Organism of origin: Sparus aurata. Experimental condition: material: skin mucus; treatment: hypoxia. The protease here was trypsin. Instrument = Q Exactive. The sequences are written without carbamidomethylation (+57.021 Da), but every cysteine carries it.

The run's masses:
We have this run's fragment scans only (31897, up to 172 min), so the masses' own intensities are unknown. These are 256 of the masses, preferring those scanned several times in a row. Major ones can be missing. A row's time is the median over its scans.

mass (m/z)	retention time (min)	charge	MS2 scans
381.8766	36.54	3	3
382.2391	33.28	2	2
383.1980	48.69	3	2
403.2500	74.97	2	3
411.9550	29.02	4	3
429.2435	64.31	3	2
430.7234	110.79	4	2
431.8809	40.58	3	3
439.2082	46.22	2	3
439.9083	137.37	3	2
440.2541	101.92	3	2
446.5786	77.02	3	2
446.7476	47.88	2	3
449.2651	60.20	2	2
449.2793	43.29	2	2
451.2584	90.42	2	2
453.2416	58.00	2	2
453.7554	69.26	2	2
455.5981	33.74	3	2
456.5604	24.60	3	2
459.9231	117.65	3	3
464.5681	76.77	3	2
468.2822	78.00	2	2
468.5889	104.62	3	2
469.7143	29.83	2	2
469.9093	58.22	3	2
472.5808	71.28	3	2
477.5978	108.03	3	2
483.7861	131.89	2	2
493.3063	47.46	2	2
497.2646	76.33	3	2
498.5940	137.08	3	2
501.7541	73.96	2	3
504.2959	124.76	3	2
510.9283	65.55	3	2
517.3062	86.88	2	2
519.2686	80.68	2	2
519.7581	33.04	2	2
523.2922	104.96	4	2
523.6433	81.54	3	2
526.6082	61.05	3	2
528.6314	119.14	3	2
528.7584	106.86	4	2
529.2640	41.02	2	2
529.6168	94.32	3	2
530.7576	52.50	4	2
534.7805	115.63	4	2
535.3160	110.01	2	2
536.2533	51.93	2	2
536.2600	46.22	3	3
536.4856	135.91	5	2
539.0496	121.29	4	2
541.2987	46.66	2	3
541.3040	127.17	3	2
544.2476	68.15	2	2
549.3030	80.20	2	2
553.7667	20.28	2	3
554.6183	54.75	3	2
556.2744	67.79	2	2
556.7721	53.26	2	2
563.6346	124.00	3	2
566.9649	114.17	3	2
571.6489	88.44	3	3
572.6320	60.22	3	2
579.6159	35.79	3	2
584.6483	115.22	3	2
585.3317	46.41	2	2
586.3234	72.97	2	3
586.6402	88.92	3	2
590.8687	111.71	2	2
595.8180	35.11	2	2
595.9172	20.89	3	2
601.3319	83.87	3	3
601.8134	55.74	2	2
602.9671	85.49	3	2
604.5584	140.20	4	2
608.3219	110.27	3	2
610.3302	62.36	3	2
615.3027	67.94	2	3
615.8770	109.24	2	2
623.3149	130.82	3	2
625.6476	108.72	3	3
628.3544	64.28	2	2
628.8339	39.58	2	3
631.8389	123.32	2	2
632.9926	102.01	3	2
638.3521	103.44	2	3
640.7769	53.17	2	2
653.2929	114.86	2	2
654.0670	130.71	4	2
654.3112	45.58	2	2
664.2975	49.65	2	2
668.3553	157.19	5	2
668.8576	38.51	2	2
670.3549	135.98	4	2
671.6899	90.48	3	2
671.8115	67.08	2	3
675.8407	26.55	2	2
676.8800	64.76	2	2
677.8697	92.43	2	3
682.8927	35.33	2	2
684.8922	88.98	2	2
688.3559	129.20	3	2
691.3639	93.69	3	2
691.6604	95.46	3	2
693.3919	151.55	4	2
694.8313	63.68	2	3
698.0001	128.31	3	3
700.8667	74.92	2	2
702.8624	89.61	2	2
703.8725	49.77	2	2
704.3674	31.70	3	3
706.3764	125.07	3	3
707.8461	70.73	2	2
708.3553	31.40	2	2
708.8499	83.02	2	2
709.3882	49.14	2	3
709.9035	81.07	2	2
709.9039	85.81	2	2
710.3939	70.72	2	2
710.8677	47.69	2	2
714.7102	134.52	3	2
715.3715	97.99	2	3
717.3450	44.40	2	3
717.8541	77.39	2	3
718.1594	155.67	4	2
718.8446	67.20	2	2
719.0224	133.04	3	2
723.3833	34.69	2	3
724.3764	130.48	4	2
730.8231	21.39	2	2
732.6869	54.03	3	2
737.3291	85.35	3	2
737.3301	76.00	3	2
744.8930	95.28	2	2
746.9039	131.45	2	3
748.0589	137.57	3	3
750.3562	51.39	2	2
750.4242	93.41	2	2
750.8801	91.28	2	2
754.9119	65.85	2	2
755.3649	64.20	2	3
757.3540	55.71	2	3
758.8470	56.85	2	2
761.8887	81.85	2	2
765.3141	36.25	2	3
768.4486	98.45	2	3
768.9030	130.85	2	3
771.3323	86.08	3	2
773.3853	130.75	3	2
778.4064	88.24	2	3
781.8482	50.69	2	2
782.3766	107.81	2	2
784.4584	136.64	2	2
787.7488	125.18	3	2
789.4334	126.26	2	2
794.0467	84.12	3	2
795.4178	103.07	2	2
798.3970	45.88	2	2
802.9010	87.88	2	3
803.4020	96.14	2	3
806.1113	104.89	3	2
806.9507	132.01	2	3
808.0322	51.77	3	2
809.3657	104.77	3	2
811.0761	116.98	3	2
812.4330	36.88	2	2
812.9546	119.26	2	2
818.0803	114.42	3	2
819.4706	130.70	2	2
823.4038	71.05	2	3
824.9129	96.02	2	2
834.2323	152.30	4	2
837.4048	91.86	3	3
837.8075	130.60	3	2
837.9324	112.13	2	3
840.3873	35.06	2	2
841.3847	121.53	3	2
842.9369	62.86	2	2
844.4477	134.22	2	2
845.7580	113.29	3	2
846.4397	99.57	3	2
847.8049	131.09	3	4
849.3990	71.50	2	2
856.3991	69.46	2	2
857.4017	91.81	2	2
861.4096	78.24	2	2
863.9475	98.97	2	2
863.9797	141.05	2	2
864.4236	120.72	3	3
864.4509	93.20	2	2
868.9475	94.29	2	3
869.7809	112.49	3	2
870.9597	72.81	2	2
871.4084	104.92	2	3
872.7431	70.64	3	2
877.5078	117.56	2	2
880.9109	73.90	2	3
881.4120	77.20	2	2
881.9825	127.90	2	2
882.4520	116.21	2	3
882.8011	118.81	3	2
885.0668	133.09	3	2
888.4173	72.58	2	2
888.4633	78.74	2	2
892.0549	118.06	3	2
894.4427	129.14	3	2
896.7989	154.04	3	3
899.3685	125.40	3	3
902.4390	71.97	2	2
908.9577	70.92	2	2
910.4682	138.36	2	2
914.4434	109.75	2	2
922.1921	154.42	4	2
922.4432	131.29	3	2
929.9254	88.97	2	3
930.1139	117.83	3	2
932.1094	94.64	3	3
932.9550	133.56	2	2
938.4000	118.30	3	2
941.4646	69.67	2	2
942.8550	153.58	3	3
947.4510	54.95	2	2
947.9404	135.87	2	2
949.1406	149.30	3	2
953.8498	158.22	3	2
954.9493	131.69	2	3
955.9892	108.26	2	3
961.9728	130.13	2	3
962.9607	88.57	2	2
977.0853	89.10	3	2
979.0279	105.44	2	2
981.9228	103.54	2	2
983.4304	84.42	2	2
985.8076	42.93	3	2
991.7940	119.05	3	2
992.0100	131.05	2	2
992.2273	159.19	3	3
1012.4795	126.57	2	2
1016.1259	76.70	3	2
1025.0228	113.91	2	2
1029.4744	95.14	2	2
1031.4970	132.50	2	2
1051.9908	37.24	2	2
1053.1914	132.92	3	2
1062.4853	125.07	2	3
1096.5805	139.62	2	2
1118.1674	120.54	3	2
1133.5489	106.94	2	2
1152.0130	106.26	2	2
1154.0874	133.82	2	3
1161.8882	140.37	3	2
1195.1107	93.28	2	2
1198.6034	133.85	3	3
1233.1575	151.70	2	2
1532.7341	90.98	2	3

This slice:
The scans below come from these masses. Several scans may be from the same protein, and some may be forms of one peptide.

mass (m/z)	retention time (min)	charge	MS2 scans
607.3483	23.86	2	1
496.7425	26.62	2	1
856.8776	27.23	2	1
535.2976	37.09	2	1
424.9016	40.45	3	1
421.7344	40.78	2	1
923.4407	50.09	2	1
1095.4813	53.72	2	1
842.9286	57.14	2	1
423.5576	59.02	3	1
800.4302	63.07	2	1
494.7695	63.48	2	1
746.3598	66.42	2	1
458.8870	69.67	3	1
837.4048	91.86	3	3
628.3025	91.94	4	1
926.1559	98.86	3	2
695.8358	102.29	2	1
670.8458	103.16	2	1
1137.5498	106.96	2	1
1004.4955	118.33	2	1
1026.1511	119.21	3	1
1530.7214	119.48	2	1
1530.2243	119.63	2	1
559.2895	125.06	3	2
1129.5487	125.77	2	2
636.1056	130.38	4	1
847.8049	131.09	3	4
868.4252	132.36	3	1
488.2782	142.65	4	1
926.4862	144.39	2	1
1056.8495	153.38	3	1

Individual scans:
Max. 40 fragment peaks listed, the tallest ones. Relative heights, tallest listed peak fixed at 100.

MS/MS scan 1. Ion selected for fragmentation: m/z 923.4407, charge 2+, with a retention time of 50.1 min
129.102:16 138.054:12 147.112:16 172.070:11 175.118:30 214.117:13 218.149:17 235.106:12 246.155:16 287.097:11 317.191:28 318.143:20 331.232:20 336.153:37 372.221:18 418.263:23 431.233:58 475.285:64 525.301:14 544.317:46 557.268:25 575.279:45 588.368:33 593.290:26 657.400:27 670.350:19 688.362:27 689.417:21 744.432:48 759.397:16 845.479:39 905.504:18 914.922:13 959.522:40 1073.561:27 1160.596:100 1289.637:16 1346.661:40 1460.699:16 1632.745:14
Likeliest peptide: VNGDNGESNNTSLLNAAR
Probability correct: 99%
Peaks accounted for: y(1) at 175.118; y(2) at 246.155; y(3) at 317.191; y(4) at 431.233; y(5) at 544.317; y(6) at 657.400; y(7) at 744.432; y(8) at 845.479; y(9) at 959.522; y(10) at 1073.561; y(11) at 1160.596; y(12) at 1289.637; y(13) at 1346.661; y(14) at 1460.699; y(16) at 1632.745; b(2) at 214.117; precursor-NH3^2+ at 914.922; int(NG) at 172.070; int(NGD) at 287.097

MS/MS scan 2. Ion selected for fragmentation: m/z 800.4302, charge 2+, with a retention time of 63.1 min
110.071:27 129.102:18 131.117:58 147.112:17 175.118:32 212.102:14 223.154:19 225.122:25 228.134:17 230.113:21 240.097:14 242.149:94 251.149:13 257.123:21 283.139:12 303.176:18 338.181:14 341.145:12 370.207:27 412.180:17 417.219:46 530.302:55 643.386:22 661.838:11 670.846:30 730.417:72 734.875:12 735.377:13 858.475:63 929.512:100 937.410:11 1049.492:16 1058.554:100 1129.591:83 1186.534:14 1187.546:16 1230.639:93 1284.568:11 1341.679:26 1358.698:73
Likeliest peptide: LQQTAEAQSILNQR
Probability correct: 90%
Peaks accounted for: y(1) at 175.118; y(2) at 303.176; y(3) at 417.219; y(4) at 530.302; y(5) at 643.386; y(6) at 730.417; y(7) at 858.475; y(8) at 929.512; y(9) at 1058.554; y(10) at 1129.591; y(11) at 1230.639; y(12) at 1358.698; b(2) at 242.149; b(3) at 370.207; y(12)-NH3 at 1341.679; y(12)-H2O^2+ at 670.846; y(13)-H2O^2+ at 734.875; b(2)-NH3 at 225.122; int(QT-H2O) at 212.102; int(LN) at 228.134; int(QT) at 230.113; int(QQ) at 257.123; y(13)-H2O^2+ isotope at 735.377

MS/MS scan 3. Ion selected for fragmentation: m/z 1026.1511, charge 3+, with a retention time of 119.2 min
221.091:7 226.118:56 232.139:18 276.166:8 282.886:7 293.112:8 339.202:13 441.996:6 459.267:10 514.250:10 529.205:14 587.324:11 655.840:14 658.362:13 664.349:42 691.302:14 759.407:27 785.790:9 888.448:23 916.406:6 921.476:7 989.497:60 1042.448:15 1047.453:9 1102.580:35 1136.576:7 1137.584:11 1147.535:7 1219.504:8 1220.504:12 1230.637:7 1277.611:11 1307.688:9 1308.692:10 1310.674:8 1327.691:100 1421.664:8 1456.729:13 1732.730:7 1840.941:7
Likeliest peptide: GVYEQNPQMGDP[Oxidation]SSLEPQITETAQNIGR picked at isotope +1
Probability correct: 55%
Alternative assignments: GVYEQNPQM[Oxidation]GDPSSLEPQITETAQNIGR picked at isotope +1 (prob. 45%)
Too few site-determining ions to place the modification firmly.
Fragments explained for the first candidate: y(2) at 232.139; y(4) at 459.267; y(5) at 587.324; y(6) at 658.362; y(7) at 759.407; y(8) at 888.448; y(9) at 989.497; y(10) at 1102.580; y(11) at 1230.637; y(12) at 1327.691; y(12)^2+ at 664.349; y(13) at 1456.729; b(6) at 691.302; b(8) at 916.406; b(9) at 1047.453; b(11) at 1219.504; y(12)-NH3 at 1310.674; y(12)-NH3^2+ at 655.840; int(PQ) at 226.118; int(YE) at 293.112; int(PQI) at 339.202; int(PQMGD) at 529.205; b(11) isotope at 1220.504

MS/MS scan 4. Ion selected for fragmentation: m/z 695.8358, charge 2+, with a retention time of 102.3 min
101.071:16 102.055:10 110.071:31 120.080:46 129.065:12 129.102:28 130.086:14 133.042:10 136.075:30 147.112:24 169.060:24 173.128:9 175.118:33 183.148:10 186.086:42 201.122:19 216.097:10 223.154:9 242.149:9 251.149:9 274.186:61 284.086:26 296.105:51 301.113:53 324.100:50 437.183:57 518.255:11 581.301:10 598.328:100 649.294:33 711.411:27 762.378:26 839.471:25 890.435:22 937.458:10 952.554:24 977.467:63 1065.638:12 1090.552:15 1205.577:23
Likeliest peptide: GQDLSQIMEDVR
Probability correct: 99%
Peaks accounted for: y(1) at 175.118; y(2) at 274.186; y(4) at 518.255; y(5) at 649.294; y(6) at 762.378; y(7) at 890.435; y(8) at 977.467; y(9) at 1090.552; y(10) at 1205.577; b(2) at 186.086; b(3) at 301.113; b(2)-NH3 at 169.060; b(3)-NH3 at 284.086; Q immonium at 101.071; E immonium at 102.055

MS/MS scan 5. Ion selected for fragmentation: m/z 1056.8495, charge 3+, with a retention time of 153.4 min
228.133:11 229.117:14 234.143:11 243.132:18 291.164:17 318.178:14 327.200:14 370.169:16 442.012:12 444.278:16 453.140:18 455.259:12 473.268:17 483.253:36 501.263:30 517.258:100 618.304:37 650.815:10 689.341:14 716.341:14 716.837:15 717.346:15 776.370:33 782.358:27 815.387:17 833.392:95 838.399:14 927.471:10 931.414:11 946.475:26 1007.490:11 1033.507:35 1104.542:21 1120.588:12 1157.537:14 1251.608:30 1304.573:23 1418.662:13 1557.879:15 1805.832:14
Likeliest peptide: SVGSGLPLSESGTQMMLEIFASIGSATPEGSK
Probability correct: 90%
Peaks accounted for: y(2) at 234.143; y(3) at 291.164; y(5) at 517.258; y(6) at 618.304; y(7) at 689.341; y(8) at 776.370; y(9) at 833.392; y(10) at 946.475; y(11) at 1033.507; y(12) at 1104.542; y(13) at 1251.608; b(6) at 501.263; b(10) at 927.471; y(9)-H2O at 815.387; b(5)-H2O at 370.169; b(6)-H2O at 483.253; a(6) at 473.268; int(LE) at 243.132

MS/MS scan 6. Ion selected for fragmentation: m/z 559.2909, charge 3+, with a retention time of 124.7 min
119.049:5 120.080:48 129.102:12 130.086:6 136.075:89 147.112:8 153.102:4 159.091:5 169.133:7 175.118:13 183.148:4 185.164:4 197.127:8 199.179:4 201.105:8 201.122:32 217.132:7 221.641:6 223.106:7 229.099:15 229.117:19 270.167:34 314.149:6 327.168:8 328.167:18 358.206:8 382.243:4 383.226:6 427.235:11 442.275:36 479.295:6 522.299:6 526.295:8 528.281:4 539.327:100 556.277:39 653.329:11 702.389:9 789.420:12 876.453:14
Likeliest peptide: PMVVEPFSSYPPLGR
Probability correct: 99%
Peaks accounted for: y(1) at 175.118; y(4) at 442.275; y(4)^2+ at 221.641; y(5) at 539.327; y(5)^2+ at 270.167; y(6) at 702.389; y(7) at 789.420; y(8) at 876.453; b(2) at 229.099; b(3) at 328.167; b(4) at 427.235; b(5) at 556.277; b(6) at 653.329; y(5)-NH3 at 522.299; a(2) at 201.105; a(5) at 528.281; int(VE-CO) at 201.122; int(VE) at 229.117; F immonium at 120.080; Y immonium at 136.075

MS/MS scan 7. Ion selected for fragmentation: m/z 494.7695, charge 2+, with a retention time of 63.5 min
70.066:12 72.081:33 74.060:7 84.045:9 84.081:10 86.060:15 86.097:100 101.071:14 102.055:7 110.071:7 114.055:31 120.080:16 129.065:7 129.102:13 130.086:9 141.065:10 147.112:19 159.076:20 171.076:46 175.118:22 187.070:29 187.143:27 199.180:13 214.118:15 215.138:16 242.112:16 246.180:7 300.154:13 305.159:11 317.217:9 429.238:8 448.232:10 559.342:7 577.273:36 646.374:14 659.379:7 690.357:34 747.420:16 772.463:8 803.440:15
Likeliest peptide: [Acetyl]-AGATSLEAVK
Probability correct: 99%
Peaks accounted for: y(1) at 147.112; y(2) at 246.180; y(3) at 317.217; y(5) at 559.342; y(6) at 646.374; y(7) at 747.420; b(1) at 114.055; b(2) at 171.076; b(3) at 242.112; y(1)-H2O at 129.102; y(1)-NH3 at 130.086; a(1) at 86.060; a(3) at 214.118; int(GA-CO) at 101.071; int(GA) at 129.065; V immonium at 72.081; T immonium at 74.060; E-H2O immonium at 84.045; K-NH3 immonium at 84.081; L/I immonium at 86.097; E immonium at 102.055
Likely also present: GELLECIR, 2+, precursor 495.26. Ions: y(1) at 175.118; b(2) at 187.070; b(3) at 300.154; y(3) at 448.232; y(4) at 577.273; y(5) at 690.357; y(6) at 803.440

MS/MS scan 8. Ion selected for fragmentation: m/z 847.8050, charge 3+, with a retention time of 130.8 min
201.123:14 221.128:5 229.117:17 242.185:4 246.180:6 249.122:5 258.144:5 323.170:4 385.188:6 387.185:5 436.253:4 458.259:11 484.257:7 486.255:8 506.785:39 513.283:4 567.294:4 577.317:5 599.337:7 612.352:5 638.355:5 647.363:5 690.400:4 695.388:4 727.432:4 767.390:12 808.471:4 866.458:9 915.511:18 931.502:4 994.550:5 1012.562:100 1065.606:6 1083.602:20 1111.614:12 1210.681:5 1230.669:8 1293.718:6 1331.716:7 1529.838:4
Likeliest peptide: VETGVLKPGMVVTFAPPQLTTEVK
Probability correct: 99%
Peaks accounted for: y(2) at 246.180; y(5) at 577.317; y(6) at 690.400; y(8) at 915.511; y(8)^2+ at 458.259; y(10) at 1083.602; y(11) at 1230.669; y(12) at 1331.716; b(2) at 229.117; b(4) at 387.185; b(5) at 486.255; b(6) at 599.337; b(7) at 727.432; b(11) at 1111.614; b(12) at 1210.681; b(15) at 1529.838; b(13)-H2O at 1293.718; b(13)-H2O^2+ at 647.363; a(2) at 201.123; int(TF-CO) at 221.128; int(LK) at 242.185; int(TF) at 249.122; int(TGV) at 258.144; int(PPQ) at 323.170; int(PGMV) at 385.188; int(PPQL) at 436.253; int(PGMVV) at 484.257

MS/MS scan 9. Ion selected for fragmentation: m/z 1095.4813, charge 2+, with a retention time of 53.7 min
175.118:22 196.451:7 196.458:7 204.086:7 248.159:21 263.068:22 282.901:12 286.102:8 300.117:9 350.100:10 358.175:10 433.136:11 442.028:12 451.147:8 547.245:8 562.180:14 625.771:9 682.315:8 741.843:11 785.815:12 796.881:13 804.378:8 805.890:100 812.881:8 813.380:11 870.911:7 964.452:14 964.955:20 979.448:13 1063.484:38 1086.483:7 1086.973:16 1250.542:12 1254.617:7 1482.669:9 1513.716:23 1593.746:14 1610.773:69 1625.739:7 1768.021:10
Likeliest peptide: M[Oxidation]DSTEPPYSENRYNEITK
Probability correct: 90%
Peaks accounted for: y(2) at 248.159; y(12) at 1513.716; y(13) at 1610.773; y(13)^2+ at 805.890; y(16)^2+ at 964.452; b(2) at 263.068; b(3) at 350.100; b(4) at 451.147; y(13)-NH3 at 1593.746; y(13)-H2O^2+ at 796.881; b(3)-CH4SO at 286.102; b(4)-H2O at 433.136; b(5)-H2O at 562.180; precursor-CH4SO^2+ at 1063.484; precursor-H2O^2+ at 1086.483; precursor-NH3^2+ at 1086.973; int(PPY) at 358.175; y(16)^2+ isotope at 964.955

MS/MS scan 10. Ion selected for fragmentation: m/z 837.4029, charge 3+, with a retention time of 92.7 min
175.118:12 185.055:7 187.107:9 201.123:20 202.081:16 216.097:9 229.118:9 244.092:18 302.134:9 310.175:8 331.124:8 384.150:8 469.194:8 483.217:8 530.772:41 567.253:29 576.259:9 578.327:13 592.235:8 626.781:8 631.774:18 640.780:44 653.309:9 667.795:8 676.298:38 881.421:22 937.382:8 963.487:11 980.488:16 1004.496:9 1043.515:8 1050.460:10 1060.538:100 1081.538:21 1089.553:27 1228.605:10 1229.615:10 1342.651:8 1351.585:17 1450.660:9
Likeliest peptide: SVEMHHESLTEAVPGDNVGFNIK
Probability correct: 90%
Peaks accounted for: y(5) at 578.327; y(9) at 963.487; y(10) at 1060.538; y(10)^2+ at 530.772; b(2) at 187.107; b(8) at 937.382; b(8)^2+ at 469.194; b(9) at 1050.460; b(10)^2+ at 576.259; b(11)^2+ at 640.780; b(12) at 1351.585; b(12)^2+ at 676.298; b(13) at 1450.660; y(10)-NH3 at 1043.515; y(13)-NH3 at 1342.651; b(10)-H2O^2+ at 567.253; b(11)-H2O^2+ at 631.774; int(SL) at 201.123; int(VE) at 229.118; int(TEA) at 302.134; int(PGDN) at 384.150; int(PGDNV) at 483.217

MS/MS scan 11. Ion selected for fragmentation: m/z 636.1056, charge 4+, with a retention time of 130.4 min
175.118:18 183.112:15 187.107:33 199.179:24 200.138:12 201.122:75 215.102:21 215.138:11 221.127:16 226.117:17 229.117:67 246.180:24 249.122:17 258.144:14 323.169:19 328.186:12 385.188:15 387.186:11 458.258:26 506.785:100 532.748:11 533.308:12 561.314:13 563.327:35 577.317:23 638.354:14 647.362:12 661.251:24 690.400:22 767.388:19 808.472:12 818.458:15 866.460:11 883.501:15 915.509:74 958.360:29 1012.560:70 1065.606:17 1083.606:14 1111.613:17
Same neutral mass as scan 8, in a different charge state and at about the same time. Shared peaks include that scan's b(4), b(11), y(2), y(5), y(6), y(8), y(8)^2+ and y(10).
Likeliest peptide: VETGVLKPGMVVTFAPPQLTTEVK
Probability correct: 90%
Peaks accounted for: y(2) at 246.180; y(5) at 577.317; y(6) at 690.400; y(7) at 818.458; y(8) at 915.509; y(8)^2+ at 458.258; y(10) at 1083.606; b(2) at 229.117; b(4) at 387.186; b(11) at 1111.613; b(13)-H2O^2+ at 647.362; a(2) at 201.122; int(LT) at 215.138; int(TF-CO) at 221.127; int(PQ) at 226.117; int(TF) at 249.122; int(TGV) at 258.144; int(PPQ) at 323.169; int(PGMV) at 385.188

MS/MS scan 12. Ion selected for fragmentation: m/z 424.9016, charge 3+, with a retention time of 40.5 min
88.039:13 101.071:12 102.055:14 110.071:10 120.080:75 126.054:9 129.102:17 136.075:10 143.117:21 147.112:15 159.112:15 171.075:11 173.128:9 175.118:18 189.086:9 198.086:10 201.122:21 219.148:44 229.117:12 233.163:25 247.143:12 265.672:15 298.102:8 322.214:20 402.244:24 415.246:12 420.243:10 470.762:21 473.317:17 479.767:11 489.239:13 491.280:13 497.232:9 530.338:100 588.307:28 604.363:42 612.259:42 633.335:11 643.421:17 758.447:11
Likeliest peptide: QSVEADIGGLRK
Probability correct: 99%
Peaks accounted for: y(1) at 147.112; y(4) at 473.317; y(5) at 530.338; y(5)^2+ at 265.672; y(6) at 643.421; y(6)^2+ at 322.214; y(7) at 758.447; y(8)^2+ at 415.246; y(9)^2+ at 479.767; y(1)-H2O at 129.102; y(9)-H2O^2+ at 470.762; b(2)-H2O at 198.086; b(5)-H2O at 497.232; b(6)-H2O at 612.259; a(1) at 101.071; D immonium at 88.039; E immonium at 102.055

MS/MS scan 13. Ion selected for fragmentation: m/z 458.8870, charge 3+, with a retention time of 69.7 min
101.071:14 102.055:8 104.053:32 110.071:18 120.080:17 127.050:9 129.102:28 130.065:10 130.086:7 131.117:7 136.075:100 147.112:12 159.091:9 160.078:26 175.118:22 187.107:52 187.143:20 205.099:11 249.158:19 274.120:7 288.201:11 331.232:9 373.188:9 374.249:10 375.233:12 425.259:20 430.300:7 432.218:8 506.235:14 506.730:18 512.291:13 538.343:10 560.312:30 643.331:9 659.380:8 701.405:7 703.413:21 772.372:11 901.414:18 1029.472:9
Likeliest peptide: MTLQEEMHSLR
Probability correct: 99%
Peaks accounted for: y(1) at 175.118; y(2) at 288.201; y(3) at 375.233; y(4) at 512.291; y(5) at 643.331; y(6) at 772.372; y(7) at 901.414; y(8) at 1029.472; y(8)-H2O^2+ at 506.235; y(8)-NH3^2+ at 506.730; a(2) at 205.099; Q immonium at 101.071; E immonium at 102.055; M immonium at 104.053; H immonium at 110.071

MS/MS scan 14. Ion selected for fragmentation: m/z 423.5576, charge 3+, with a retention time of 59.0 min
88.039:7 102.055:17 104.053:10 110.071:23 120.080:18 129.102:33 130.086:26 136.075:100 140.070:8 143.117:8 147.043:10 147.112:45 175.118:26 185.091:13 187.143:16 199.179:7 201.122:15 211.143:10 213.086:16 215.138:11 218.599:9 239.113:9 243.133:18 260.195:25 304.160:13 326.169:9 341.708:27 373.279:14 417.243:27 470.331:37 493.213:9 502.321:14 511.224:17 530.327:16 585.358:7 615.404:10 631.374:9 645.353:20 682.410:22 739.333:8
Likeliest peptide: HTQSGLDLLER
Probability correct: 99%
Peaks accounted for: y(1) at 175.118; y(2) at 304.160; y(3) at 417.243; y(4) at 530.327; y(5) at 645.353; b(2) at 239.113; b(5) at 511.224; b(7) at 739.333; b(4)-H2O^2+ at 218.599; b(5)-H2O at 493.213; D immonium at 88.039; E immonium at 102.055; H immonium at 110.071

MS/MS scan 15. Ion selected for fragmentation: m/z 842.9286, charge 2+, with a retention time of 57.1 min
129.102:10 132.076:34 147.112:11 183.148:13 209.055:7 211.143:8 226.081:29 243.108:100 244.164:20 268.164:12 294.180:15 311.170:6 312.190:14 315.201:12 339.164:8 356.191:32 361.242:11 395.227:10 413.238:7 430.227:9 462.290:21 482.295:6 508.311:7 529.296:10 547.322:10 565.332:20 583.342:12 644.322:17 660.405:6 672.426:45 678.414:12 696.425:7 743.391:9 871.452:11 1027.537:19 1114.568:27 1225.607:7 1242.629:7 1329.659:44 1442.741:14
Likeliest peptide: NQISQSGVQVDVDAPK
Probability correct: 99%
Peaks accounted for: y(1) at 147.112; y(2) at 244.164; y(3) at 315.201; y(4) at 430.227; y(5) at 529.296; y(6) at 644.322; y(7) at 743.391; y(8) at 871.452; y(10) at 1027.537; y(11) at 1114.568; y(12) at 1242.629; y(13) at 1329.659; y(14) at 1442.741; b(2) at 243.108; b(3) at 356.191; y(1)-H2O at 129.102; y(12)-NH3 at 1225.607; b(2)-NH3 at 226.081; b(3)-NH3 at 339.164

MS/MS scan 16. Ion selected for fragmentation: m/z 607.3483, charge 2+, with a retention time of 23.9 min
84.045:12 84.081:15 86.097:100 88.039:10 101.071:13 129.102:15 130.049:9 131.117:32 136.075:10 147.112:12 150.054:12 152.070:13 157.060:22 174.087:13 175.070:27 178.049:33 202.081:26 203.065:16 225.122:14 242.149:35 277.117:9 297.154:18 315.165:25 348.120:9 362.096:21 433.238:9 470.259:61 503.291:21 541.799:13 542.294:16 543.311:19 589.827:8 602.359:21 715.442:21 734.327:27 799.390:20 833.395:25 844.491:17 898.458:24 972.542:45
Likeliest peptide: LQQELVAERK
Probability correct: 99%
Peaks accounted for: y(1) at 147.112; y(4) at 503.291; y(5) at 602.359; y(6) at 715.442; y(7) at 844.491; y(8) at 972.542; b(2) at 242.149; y(1)-H2O at 129.102; y(9)-H2O^2+ at 541.799; y(9)-NH3^2+ at 542.294; b(2)-NH3 at 225.122; int(QELV) at 470.259; E-H2O immonium at 84.045; K-NH3 immonium at 84.081; L/I immonium at 86.097; Q immonium at 101.071

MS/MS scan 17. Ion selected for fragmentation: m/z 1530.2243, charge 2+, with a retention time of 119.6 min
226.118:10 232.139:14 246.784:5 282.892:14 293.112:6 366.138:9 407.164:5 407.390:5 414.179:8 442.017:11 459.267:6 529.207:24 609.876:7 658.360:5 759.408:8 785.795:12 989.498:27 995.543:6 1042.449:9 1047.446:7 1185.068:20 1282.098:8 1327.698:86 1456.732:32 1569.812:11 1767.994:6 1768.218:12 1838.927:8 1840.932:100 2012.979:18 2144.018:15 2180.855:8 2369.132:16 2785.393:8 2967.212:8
Likeliest peptide: GVYEQNPQMGDPSSLEPQITETAQNIGR
Probability correct: 90%
Peaks accounted for: y(2) at 232.139; y(4) at 459.267; y(6) at 658.360; y(7) at 759.408; y(9) at 989.498; y(12) at 1327.698; y(13) at 1456.732; y(14) at 1569.812; y(17) at 1840.932; y(19) at 2012.979; y(20) at 2144.018; y(22) at 2369.132; y(22)^2+ at 1185.068; b(9) at 1047.446; int(PQ) at 226.118; int(YE) at 293.112; int(PQMG) at 414.179; int(PQMGD) at 529.207

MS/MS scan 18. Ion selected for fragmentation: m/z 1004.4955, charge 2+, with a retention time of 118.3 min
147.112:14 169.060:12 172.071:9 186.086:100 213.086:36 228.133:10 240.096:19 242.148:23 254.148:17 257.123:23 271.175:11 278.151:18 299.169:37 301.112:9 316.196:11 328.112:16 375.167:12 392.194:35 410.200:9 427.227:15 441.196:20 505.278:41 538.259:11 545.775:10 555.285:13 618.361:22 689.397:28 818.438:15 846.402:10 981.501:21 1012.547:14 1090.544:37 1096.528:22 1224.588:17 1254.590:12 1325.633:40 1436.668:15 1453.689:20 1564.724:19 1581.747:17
Likeliest peptide: ANIQQQTQDYEALLNMK
Probability correct: 99%
Peaks accounted for: y(1) at 147.112; y(2) at 278.151; y(3) at 392.194; y(4) at 505.278; y(5) at 618.361; y(6) at 689.397; y(7) at 818.438; y(8) at 981.501; y(9) at 1096.528; y(10) at 1224.588; y(11) at 1325.633; y(12) at 1453.689; y(13) at 1581.747; b(2) at 186.086; b(3) at 299.169; b(4) at 427.227; b(5) at 555.285; y(3)-NH3 at 375.167; y(12)-NH3 at 1436.668; y(13)-NH3 at 1564.724; y(14)-H2O^2+ at 846.402; b(2)-NH3 at 169.060; b(4)-NH3 at 410.200; b(5)-NH3 at 538.259; a(3) at 271.175; int(NI) at 228.133; int(IQ) at 242.148; int(QQ) at 257.123

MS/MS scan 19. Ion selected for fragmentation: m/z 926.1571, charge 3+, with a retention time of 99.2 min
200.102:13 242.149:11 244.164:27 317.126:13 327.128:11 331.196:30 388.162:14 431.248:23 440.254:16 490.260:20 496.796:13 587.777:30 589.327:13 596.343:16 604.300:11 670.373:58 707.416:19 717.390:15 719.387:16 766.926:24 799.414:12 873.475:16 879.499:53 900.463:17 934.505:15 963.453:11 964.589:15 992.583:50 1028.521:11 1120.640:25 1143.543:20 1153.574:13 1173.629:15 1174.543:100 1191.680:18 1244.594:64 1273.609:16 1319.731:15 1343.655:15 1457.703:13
Likeliest peptide: RPPSGLVTAIQAQNVTDQTEPELSPK
Probability correct: 99%
Peaks accounted for: y(2) at 244.164; y(3) at 331.196; y(6) at 670.373; y(7) at 799.414; y(8) at 900.463; y(9) at 1028.521; y(10) at 1143.543; y(11) at 1244.594; y(12) at 1343.655; y(13) at 1457.703; b(7) at 707.416; b(9) at 879.499; b(9)^2+ at 440.254; b(10) at 992.583; b(10)^2+ at 496.796; b(11) at 1120.640; b(12) at 1191.680; b(12)^2+ at 596.343; b(13) at 1319.731; b(14)^2+ at 717.390; b(15)^2+ at 766.926; b(9)-H2O^2+ at 431.248; a(10) at 964.589; int(QA) at 200.102; int(IQ) at 242.149

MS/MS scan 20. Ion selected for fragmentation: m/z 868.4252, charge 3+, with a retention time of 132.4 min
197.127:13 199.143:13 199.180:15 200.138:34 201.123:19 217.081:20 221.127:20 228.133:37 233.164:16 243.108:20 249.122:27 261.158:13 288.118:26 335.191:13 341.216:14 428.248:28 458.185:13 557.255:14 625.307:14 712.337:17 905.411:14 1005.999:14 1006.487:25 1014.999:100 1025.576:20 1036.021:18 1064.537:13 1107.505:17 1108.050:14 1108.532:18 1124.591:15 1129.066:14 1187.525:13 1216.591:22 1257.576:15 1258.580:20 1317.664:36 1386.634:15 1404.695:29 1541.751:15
Likeliest peptide: TADTSVPLNYHSPSAEVEAWLTSK
Probability correct: 90%
Peaks accounted for: y(3) at 335.191; y(12) at 1317.664; y(13) at 1404.695; y(18)^2+ at 1014.999; y(19)^2+ at 1064.537; y(20)^2+ at 1108.050; b(3) at 288.118; y(18)-H2O^2+ at 1005.999; y(18)-NH3^2+ at 1006.487; b(5)-H2O at 458.185; b(6)-H2O at 557.255; int(PLNYH) at 625.307; int(PLNYHS) at 712.337

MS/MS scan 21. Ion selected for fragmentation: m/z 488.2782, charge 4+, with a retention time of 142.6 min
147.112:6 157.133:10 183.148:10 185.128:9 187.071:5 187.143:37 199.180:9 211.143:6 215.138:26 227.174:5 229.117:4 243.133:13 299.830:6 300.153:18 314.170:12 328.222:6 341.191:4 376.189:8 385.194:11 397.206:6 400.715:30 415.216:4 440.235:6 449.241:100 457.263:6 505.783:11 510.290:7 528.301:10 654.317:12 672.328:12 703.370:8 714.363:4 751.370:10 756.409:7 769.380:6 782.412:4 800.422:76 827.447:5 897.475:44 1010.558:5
Likeliest peptide: TLLEALDAILPPSRPTDK
Probability correct: 99%
Peaks accounted for: y(1) at 147.112; y(6) at 703.370; y(7) at 800.422; y(7)^2+ at 400.715; y(8) at 897.475; y(8)^2+ at 449.241; y(8)^3+ at 299.830; y(9) at 1010.558; y(9)^2+ at 505.783; b(2) at 215.138; b(3) at 328.222; b(4) at 457.263; b(5) at 528.301; b(7) at 756.409; b(8) at 827.447; y(7)-H2O at 782.412; y(8)-H2O^2+ at 440.235; b(5)-H2O at 510.290; a(2) at 187.143; int(AL-CO) at 157.133; int(LP-CO) at 183.148; int(AL) at 185.128; int(DA) at 187.071; int(LL-CO) at 199.180; int(LP) at 211.143; int(LL) at 227.174; int(LD) at 229.117; int(LE) at 243.133; int(ALD) at 300.153; int(LEA) at 314.170; int(PSR) at 341.191; int(PSRPTD) at 654.317

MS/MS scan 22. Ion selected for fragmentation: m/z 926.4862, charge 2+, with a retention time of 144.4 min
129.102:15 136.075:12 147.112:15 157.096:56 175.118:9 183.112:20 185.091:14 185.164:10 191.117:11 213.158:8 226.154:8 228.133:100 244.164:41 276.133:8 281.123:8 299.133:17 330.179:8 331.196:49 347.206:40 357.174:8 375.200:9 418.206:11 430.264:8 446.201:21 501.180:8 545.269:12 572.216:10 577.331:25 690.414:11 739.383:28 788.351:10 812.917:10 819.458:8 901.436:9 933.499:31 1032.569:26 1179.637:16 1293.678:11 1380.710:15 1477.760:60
Likeliest peptide: VGAFPSNFVNEIFVSPK
Probability correct: 99%
Peaks accounted for: y(1) at 147.112; y(2) at 244.164; y(3) at 331.196; y(4) at 430.264; y(5) at 577.331; y(6) at 690.414; y(7) at 819.458; y(8) at 933.499; y(9) at 1032.569; y(10) at 1179.637; y(11) at 1293.678; y(12) at 1380.710; y(13) at 1477.760; y(13)^2+ at 739.383; y(14)^2+ at 812.917; b(2) at 157.096; b(3) at 228.133; b(4) at 375.200; y(2)-H2O at 226.154; a(2) at 129.102; a(4) at 347.206; int(PS) at 185.091; int(GAF) at 276.133; int(PSN-H2O) at 281.123; int(PSN) at 299.133; int(NEI) at 357.174; int(FPSN) at 446.201; int(PSNFV) at 545.269

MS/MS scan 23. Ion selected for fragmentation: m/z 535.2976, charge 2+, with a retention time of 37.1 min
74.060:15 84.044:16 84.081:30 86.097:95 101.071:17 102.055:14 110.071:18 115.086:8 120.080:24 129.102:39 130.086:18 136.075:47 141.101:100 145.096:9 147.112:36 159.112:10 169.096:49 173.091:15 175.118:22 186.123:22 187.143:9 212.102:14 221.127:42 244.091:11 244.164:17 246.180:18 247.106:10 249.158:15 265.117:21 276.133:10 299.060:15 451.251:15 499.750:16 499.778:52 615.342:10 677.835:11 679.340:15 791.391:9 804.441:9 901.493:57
Likeliest peptide: APPNLTTEVK
Probability correct: 99%
Peaks accounted for: y(1) at 147.112; y(2) at 246.180; y(7) at 804.441; y(8) at 901.493; y(8)^2+ at 451.251; y(9)^2+ at 499.778; b(2) at 169.096; y(1)-H2O at 129.102; y(1)-NH3 at 130.086; a(2) at 141.101; int(PN) at 212.102; T immonium at 74.060; E-H2O immonium at 84.044; K-NH3 immonium at 84.081; L/I immonium at 86.097; E immonium at 102.055

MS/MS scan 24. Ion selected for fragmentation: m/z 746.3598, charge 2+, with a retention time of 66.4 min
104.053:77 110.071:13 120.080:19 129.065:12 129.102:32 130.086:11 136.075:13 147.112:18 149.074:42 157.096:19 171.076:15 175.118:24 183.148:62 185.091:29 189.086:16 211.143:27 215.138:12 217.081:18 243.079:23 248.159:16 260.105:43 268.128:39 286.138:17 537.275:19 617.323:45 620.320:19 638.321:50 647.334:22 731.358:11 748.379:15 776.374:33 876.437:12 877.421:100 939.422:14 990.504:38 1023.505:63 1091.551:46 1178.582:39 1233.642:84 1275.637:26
Likeliest peptide: TDPSTLTEEEITR
Probability correct: 99%
Peaks accounted for: y(1) at 175.118; y(5) at 647.334; y(6) at 776.374; y(7) at 877.421; y(8) at 990.504; y(9) at 1091.551; y(10) at 1178.582; y(11) at 1275.637; y(11)^2+ at 638.321; b(2) at 217.081; y(9)-H2O^2+ at 537.275; a(2) at 189.086; a(3) at 286.138

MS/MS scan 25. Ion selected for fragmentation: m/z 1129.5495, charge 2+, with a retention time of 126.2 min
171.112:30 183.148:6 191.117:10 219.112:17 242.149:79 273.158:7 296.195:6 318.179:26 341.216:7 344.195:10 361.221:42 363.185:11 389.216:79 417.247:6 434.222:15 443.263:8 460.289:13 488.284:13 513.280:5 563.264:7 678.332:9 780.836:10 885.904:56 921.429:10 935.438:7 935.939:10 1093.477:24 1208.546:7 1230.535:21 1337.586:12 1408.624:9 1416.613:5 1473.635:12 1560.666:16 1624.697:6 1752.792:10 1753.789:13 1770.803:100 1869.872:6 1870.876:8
Likeliest peptide: AVAFVPISGWHGDNMLEASEK
Probability correct: 99%
Peaks accounted for: y(3) at 363.185; y(4) at 434.222; y(5) at 563.264; y(8) at 921.429; y(10) at 1093.477; y(11) at 1230.535; y(12) at 1416.613; y(13) at 1473.635; y(14) at 1560.666; y(14)^2+ at 780.836; y(16) at 1770.803; y(16)^2+ at 885.904; y(17) at 1869.872; y(17)^2+ at 935.438; b(2) at 171.112; b(3) at 242.149; b(4) at 389.216; b(5) at 488.284; y(16)-H2O at 1752.792; y(16)-NH3 at 1753.789; a(4) at 361.221; a(5) at 460.289; int(AF-CO) at 191.117; int(AF) at 219.112; int(VAF) at 318.179; int(FVP) at 344.195; int(VAFV) at 417.247; int(PISGWH) at 678.332; y(17)^2+ isotope at 935.939; y(17) isotope at 1870.876

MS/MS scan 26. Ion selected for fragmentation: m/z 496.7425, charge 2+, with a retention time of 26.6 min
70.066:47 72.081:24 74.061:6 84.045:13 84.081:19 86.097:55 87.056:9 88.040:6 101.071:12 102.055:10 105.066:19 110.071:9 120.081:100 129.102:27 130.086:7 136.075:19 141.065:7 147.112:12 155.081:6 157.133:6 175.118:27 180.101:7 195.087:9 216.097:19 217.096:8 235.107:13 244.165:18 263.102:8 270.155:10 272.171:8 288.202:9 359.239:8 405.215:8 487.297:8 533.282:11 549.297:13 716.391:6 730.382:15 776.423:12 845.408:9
Likeliest peptide: FDNEQAIR
Probability correct: 99%
Peaks accounted for: y(1) at 175.118; y(2) at 288.202; y(3) at 359.239; y(4) at 487.297; y(6) at 730.382; y(7) at 845.408; b(2) at 263.102; a(2) at 235.107; E-H2O immonium at 84.045; L/I immonium at 86.097; N immonium at 87.056; D immonium at 88.040; Q immonium at 101.071; E immonium at 102.055; F immonium at 120.081

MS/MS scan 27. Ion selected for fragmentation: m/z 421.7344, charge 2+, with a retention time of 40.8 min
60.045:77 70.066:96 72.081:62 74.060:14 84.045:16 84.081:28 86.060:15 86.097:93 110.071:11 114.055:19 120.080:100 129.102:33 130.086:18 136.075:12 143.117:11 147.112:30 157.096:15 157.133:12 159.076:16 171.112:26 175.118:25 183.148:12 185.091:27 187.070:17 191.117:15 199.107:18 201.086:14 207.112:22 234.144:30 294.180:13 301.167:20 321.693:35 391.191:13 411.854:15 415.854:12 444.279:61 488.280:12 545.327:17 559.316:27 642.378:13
Likeliest peptide: [Acetyl]-ASPTPLSK
Probability correct: 99%
Peaks accounted for: y(1) at 147.112; y(2) at 234.144; y(4) at 444.279; y(5) at 545.327; y(6) at 642.378; y(6)^2+ at 321.693; b(1) at 114.055; b(2) at 201.086; y(1)-H2O at 129.102; y(1)-NH3 at 130.086; a(1) at 86.060; S immonium at 60.045; P immonium at 70.066; T immonium at 74.060; K-NH3 immonium at 84.081; L/I immonium at 86.097

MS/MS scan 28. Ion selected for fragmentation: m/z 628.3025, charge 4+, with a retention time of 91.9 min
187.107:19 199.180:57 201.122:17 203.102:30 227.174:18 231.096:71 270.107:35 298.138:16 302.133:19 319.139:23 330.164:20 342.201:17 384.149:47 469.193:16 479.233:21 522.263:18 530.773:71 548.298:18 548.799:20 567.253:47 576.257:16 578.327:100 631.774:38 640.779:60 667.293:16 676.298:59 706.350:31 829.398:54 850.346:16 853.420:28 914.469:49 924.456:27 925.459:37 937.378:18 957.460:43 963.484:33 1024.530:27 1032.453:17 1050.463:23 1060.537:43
The same neutral mass as scan 10, at another charge. Recurring here: scan 10's b(9), b(10)^2+, b(11)^2+, b(12)^2+, y(5), y(9), y(10) and y(10)^2+.
Likeliest peptide: SVEMHHESLTEAVPGDNVGFNIK
Probability correct: 90%
Peaks accounted for: y(5) at 578.327; y(9) at 963.484; y(10) at 1060.537; y(10)^2+ at 530.773; b(2) at 187.107; b(7) at 850.346; b(8) at 937.378; b(8)^2+ at 469.193; b(9) at 1050.463; b(10)^2+ at 576.257; b(11)^2+ at 640.779; b(12)^2+ at 676.298; y(10)-NH3^2+ at 522.263; b(3)-H2O at 298.138; b(9)-H2O at 1032.453; b(10)-H2O^2+ at 567.253; b(11)-H2O^2+ at 631.774; b(12)-H2O^2+ at 667.293; int(SL) at 201.122; int(PGD) at 270.107; int(TEA) at 302.133; int(GFN) at 319.139; int(PGDN) at 384.149
Likely also present: TEVAFGTMLER, 2+, precursor 627.32. Ions: b(2) at 231.096; b(3) at 330.164; y(6) at 706.350; y(7) at 853.420; y(8) at 924.456

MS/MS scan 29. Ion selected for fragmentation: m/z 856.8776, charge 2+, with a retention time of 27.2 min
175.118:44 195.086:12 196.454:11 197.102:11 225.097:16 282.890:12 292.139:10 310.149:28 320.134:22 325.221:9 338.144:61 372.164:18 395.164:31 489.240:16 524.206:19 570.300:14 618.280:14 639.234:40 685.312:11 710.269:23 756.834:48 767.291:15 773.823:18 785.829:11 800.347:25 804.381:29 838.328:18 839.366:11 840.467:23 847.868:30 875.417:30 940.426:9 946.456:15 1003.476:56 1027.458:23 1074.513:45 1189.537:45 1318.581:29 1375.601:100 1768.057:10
Likeliest peptide: [Acetyl]-ASHGEDAGAASVEQGER
Probability correct: 99%
Peaks accounted for: y(1) at 175.118; y(4) at 489.240; y(5) at 618.280; y(7) at 804.381; y(8) at 875.417; y(9) at 946.456; y(10) at 1003.476; y(11) at 1074.513; y(12) at 1189.537; y(13) at 1318.581; y(14) at 1375.601; y(15)^2+ at 756.834; y(16)^2+ at 800.347; b(3) at 338.144; b(4) at 395.164; b(5) at 524.206; b(6) at 639.234; b(7) at 710.269; b(8) at 767.291; b(9) at 838.328; b(3)-H2O at 320.134; a(3) at 310.149; precursor-H2O^2+ at 847.868; int(HG) at 195.086; int(SH-CO) at 197.102; int(SH) at 225.097

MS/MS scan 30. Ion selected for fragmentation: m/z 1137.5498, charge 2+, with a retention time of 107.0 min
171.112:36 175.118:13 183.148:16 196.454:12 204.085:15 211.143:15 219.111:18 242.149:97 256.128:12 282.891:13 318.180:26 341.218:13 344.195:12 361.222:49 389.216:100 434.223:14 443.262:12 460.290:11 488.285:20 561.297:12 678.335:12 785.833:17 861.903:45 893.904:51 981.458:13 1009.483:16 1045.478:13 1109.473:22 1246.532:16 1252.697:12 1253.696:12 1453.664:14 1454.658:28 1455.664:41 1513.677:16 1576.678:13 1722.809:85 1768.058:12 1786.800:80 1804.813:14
Compared with scan 25, this peptide measures about 16.00 Da heavier. Recurring here: that scan's b(2), b(3), b(4), b(5) and y(4). Shifted by that mass, divided by the ion's charge: that scan's y(10) to 1109.473, y(11) to 1246.532, y(16) to 1786.800, y(16)^2+ to 893.904.
Likeliest peptide: AVAFVPISGWHGDNM[Oxidation]LEASEK
Probability correct: 90%
Peaks accounted for: y(4) at 434.223; y(10) at 1109.473; y(11) at 1246.532; y(16) at 1786.800; y(16)^2+ at 893.904; b(2) at 171.112; b(3) at 242.149; b(4) at 389.216; b(5) at 488.285; y(10)-CH4SO at 1045.478; y(16)-CH4SO at 1722.809; y(16)-CH4SO^2+ at 861.903; a(4) at 361.222; a(5) at 460.290; int(PI-CO) at 183.148; int(PI) at 211.143; int(AF) at 219.111; int(VAF) at 318.180; int(FVP) at 344.195; int(PISGWH) at 678.335

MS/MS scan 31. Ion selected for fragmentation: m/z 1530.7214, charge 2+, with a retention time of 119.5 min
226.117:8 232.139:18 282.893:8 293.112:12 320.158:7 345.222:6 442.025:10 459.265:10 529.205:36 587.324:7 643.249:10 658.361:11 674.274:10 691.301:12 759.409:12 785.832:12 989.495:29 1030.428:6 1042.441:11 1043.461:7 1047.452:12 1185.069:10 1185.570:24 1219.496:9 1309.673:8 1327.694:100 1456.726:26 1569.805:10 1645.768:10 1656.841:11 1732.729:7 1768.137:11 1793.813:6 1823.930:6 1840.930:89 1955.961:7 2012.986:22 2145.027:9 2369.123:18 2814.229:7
Likeliest peptide: GVYEQNPQMGDPSSLEPQITETAQNIGR picked at isotope +1
Probability correct: 99%
Peaks accounted for: y(2) at 232.139; y(3) at 345.222; y(4) at 459.265; y(5) at 587.324; y(6) at 658.361; y(7) at 759.409; y(9) at 989.495; y(12) at 1327.694; y(13) at 1456.726; y(14) at 1569.805; y(15) at 1656.841; y(17) at 1840.930; y(18) at 1955.961; y(19) at 2012.986; y(22) at 2369.123; y(22)^2+ at 1185.069; b(3) at 320.158; b(6) at 691.301; b(9) at 1047.452; b(11) at 1219.496; b(16) at 1732.729; y(12)-H2O at 1309.673; b(6)-NH3 at 674.274; b(9)-NH3 at 1030.428; int(PQ) at 226.117; int(YE) at 293.112; int(PQMGD) at 529.205; y(22)^2+ isotope at 1185.570

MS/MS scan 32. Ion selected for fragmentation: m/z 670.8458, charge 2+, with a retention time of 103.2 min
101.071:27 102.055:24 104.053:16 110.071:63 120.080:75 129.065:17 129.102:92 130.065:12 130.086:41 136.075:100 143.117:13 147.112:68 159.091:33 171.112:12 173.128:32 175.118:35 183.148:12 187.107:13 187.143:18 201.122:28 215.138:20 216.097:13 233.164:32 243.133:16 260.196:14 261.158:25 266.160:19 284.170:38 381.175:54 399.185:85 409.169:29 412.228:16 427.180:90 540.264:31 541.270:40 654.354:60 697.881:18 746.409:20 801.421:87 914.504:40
Likeliest peptide: [Gln->pyro-Glu]-QDSILFIEQHK
Probability correct: 99%
Peaks accounted for: y(1) at 147.112; y(2) at 284.170; y(3) at 412.228; y(4) at 541.270; y(5) at 654.354; y(6) at 801.421; y(7) at 914.504; b(4) at 427.180; b(5) at 540.264; y(1)-H2O at 129.102; y(1)-NH3 at 130.086; y(2)-H2O at 266.160; b(4)-H2O at 409.169; a(4) at 399.185; int(SI-CO) at 173.128; int(SI) at 201.122; int(IE-CO) at 215.138; int(LF-CO) at 233.164; int(IE) at 243.133; int(LF) at 261.158; Q immonium at 101.071; E immonium at 102.055; H immonium at 110.071; F immonium at 120.080

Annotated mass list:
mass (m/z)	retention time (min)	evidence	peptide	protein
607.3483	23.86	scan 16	LQQELVAERK	TPM1
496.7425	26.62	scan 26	FDNEQAIR	Keratin 18b (A0A671XAV3) (or a close relative)
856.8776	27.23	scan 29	[Acetyl]-ASHGEDAGAASVEQGER	gpkow
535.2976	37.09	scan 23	APPNLTTEVK	Elongation factor 1-alpha (A0A671YTW0)
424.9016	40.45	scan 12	QSVEADIGGLRK	Keratin 18b (A0A671XAV3) (or a close relative)
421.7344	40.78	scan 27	[Acetyl]-ASPTPLSK	Serpin B6 (A0A671Z396)
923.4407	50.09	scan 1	VNGDNGESNNTSLLNAAR	eps8l1a
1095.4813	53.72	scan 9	M[Oxidation]DSTEPPYSENRYNEITK	Elongation factor 1-alpha (A0A671YTW0)
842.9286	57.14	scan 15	NQISQSGVQVDVDAPK	Keratin 18b (A0A671XAV3) (or a close relative)
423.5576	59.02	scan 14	HTQSGLDLLER	TRIP10
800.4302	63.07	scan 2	LQQTAEAQSILNQR	eps8l1a
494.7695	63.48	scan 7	[Acetyl]-AGATSLEAVK	TPM1
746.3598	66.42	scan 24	TDPSTLTEEEITR	MTHFD1
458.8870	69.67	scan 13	MTLQEEMHSLR	sh3d21
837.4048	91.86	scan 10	SVEMHHESLTEAVPGDNVGFNIK	Elongation factor 1-alpha (A0A671YTW0)
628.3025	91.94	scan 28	SVEMHHESLTEAVPGDNVGFNIK	Elongation factor 1-alpha (A0A671YTW0)
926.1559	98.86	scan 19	RPPSGLVTAIQAQNVTDQTEPELSPK	sh3d21
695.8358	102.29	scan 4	GQDLSQIMEDVR	Keratin 18b (A0A671XAV3) (or a close relative)
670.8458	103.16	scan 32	[Gln->pyro-Glu]-QDSILFIEQHK	TRIP10
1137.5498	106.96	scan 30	AVAFVPISGWHGDNM[Oxidation]LEASEK	Elongation factor 1-alpha (A0A671YTW0)
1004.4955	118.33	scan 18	ANIQQQTQDYEALLNMK	Keratin 18b (A0A671XAV3) (or a close relative)
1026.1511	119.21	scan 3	GVYEQNPQMGDP[Oxidation]SSLEPQITETAQNIGR picked at isotope +1 (site uncertain)	TRIP10
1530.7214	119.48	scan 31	GVYEQNPQMGDPSSLEPQITETAQNIGR picked at isotope +1	TRIP10
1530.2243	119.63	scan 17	GVYEQNPQMGDPSSLEPQITETAQNIGR	TRIP10
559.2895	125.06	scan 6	PMVVEPFSSYPPLGR	a variant or close relative of Elongation factor 1-alpha (A0A671YTW0)
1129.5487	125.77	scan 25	AVAFVPISGWHGDNMLEASEK	Elongation factor 1-alpha (A0A671YTW0)
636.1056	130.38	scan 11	VETGVLKPGMVVTFAPPQLTTEVK	a variant or close relative of Elongation factor 1-alpha (A0A671YTW0)
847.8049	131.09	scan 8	VETGVLKPGMVVTFAPPQLTTEVK	a variant or close relative of Elongation factor 1-alpha (A0A671YTW0)
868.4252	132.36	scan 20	TADTSVPLNYHSPSAEVEAWLTSK	eps8l1a
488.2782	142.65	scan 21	TLLEALDAILPPSRPTDK	Elongation factor 1-alpha (A0A671YTW0)
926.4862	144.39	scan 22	VGAFPSNFVNEIFVSPK	sh3d21
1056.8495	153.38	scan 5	SVGSGLPLSESGTQMMLEIFASIGSATPEGSK	CUL7

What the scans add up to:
- Scans 1, 2 and 20: 3 peptides of EPS8 signaling adaptor L1a (eps8l1a, A0A671W900). These scans cover residues 39-56, 75-88 and 434-457 of its 540 residues.
- Scans 3, 14, 17, 31 and 32: 3 peptides of Thyroid hormone receptor interactor 10 (TRIP10, A0A671U1C6). These scans cover residues 50-60, 295-305 and 398-425 of its 533 residues.
- Scans 4, 12, 15, 18 and 26: 5 peptides of Keratin 18b (LOC115584132, A0A671XAV3). These scans cover residues 177-196, 235-262 and 363-379 of its 411 residues.
- Scans 6, 8, 9, 10, 11, 21, 23, 25, 28 and 30: 7 peptides of Elongation factor 1-alpha (LOC115578801, A0A671YTW0) or of its close relatives.
- Scans 7 and 16: 2 peptides of Tropomyosin 1 (TPM1, A0A671XSG1). These scans cover residues 2-11 and 31-40 of its 248 residues.
- Scans 13, 19 and 22: 3 peptides of SH3 domain containing 21 (sh3d21, A0A671XET6). These scans cover residues 124-140, 360-385 and 481-491 of its 494 residues.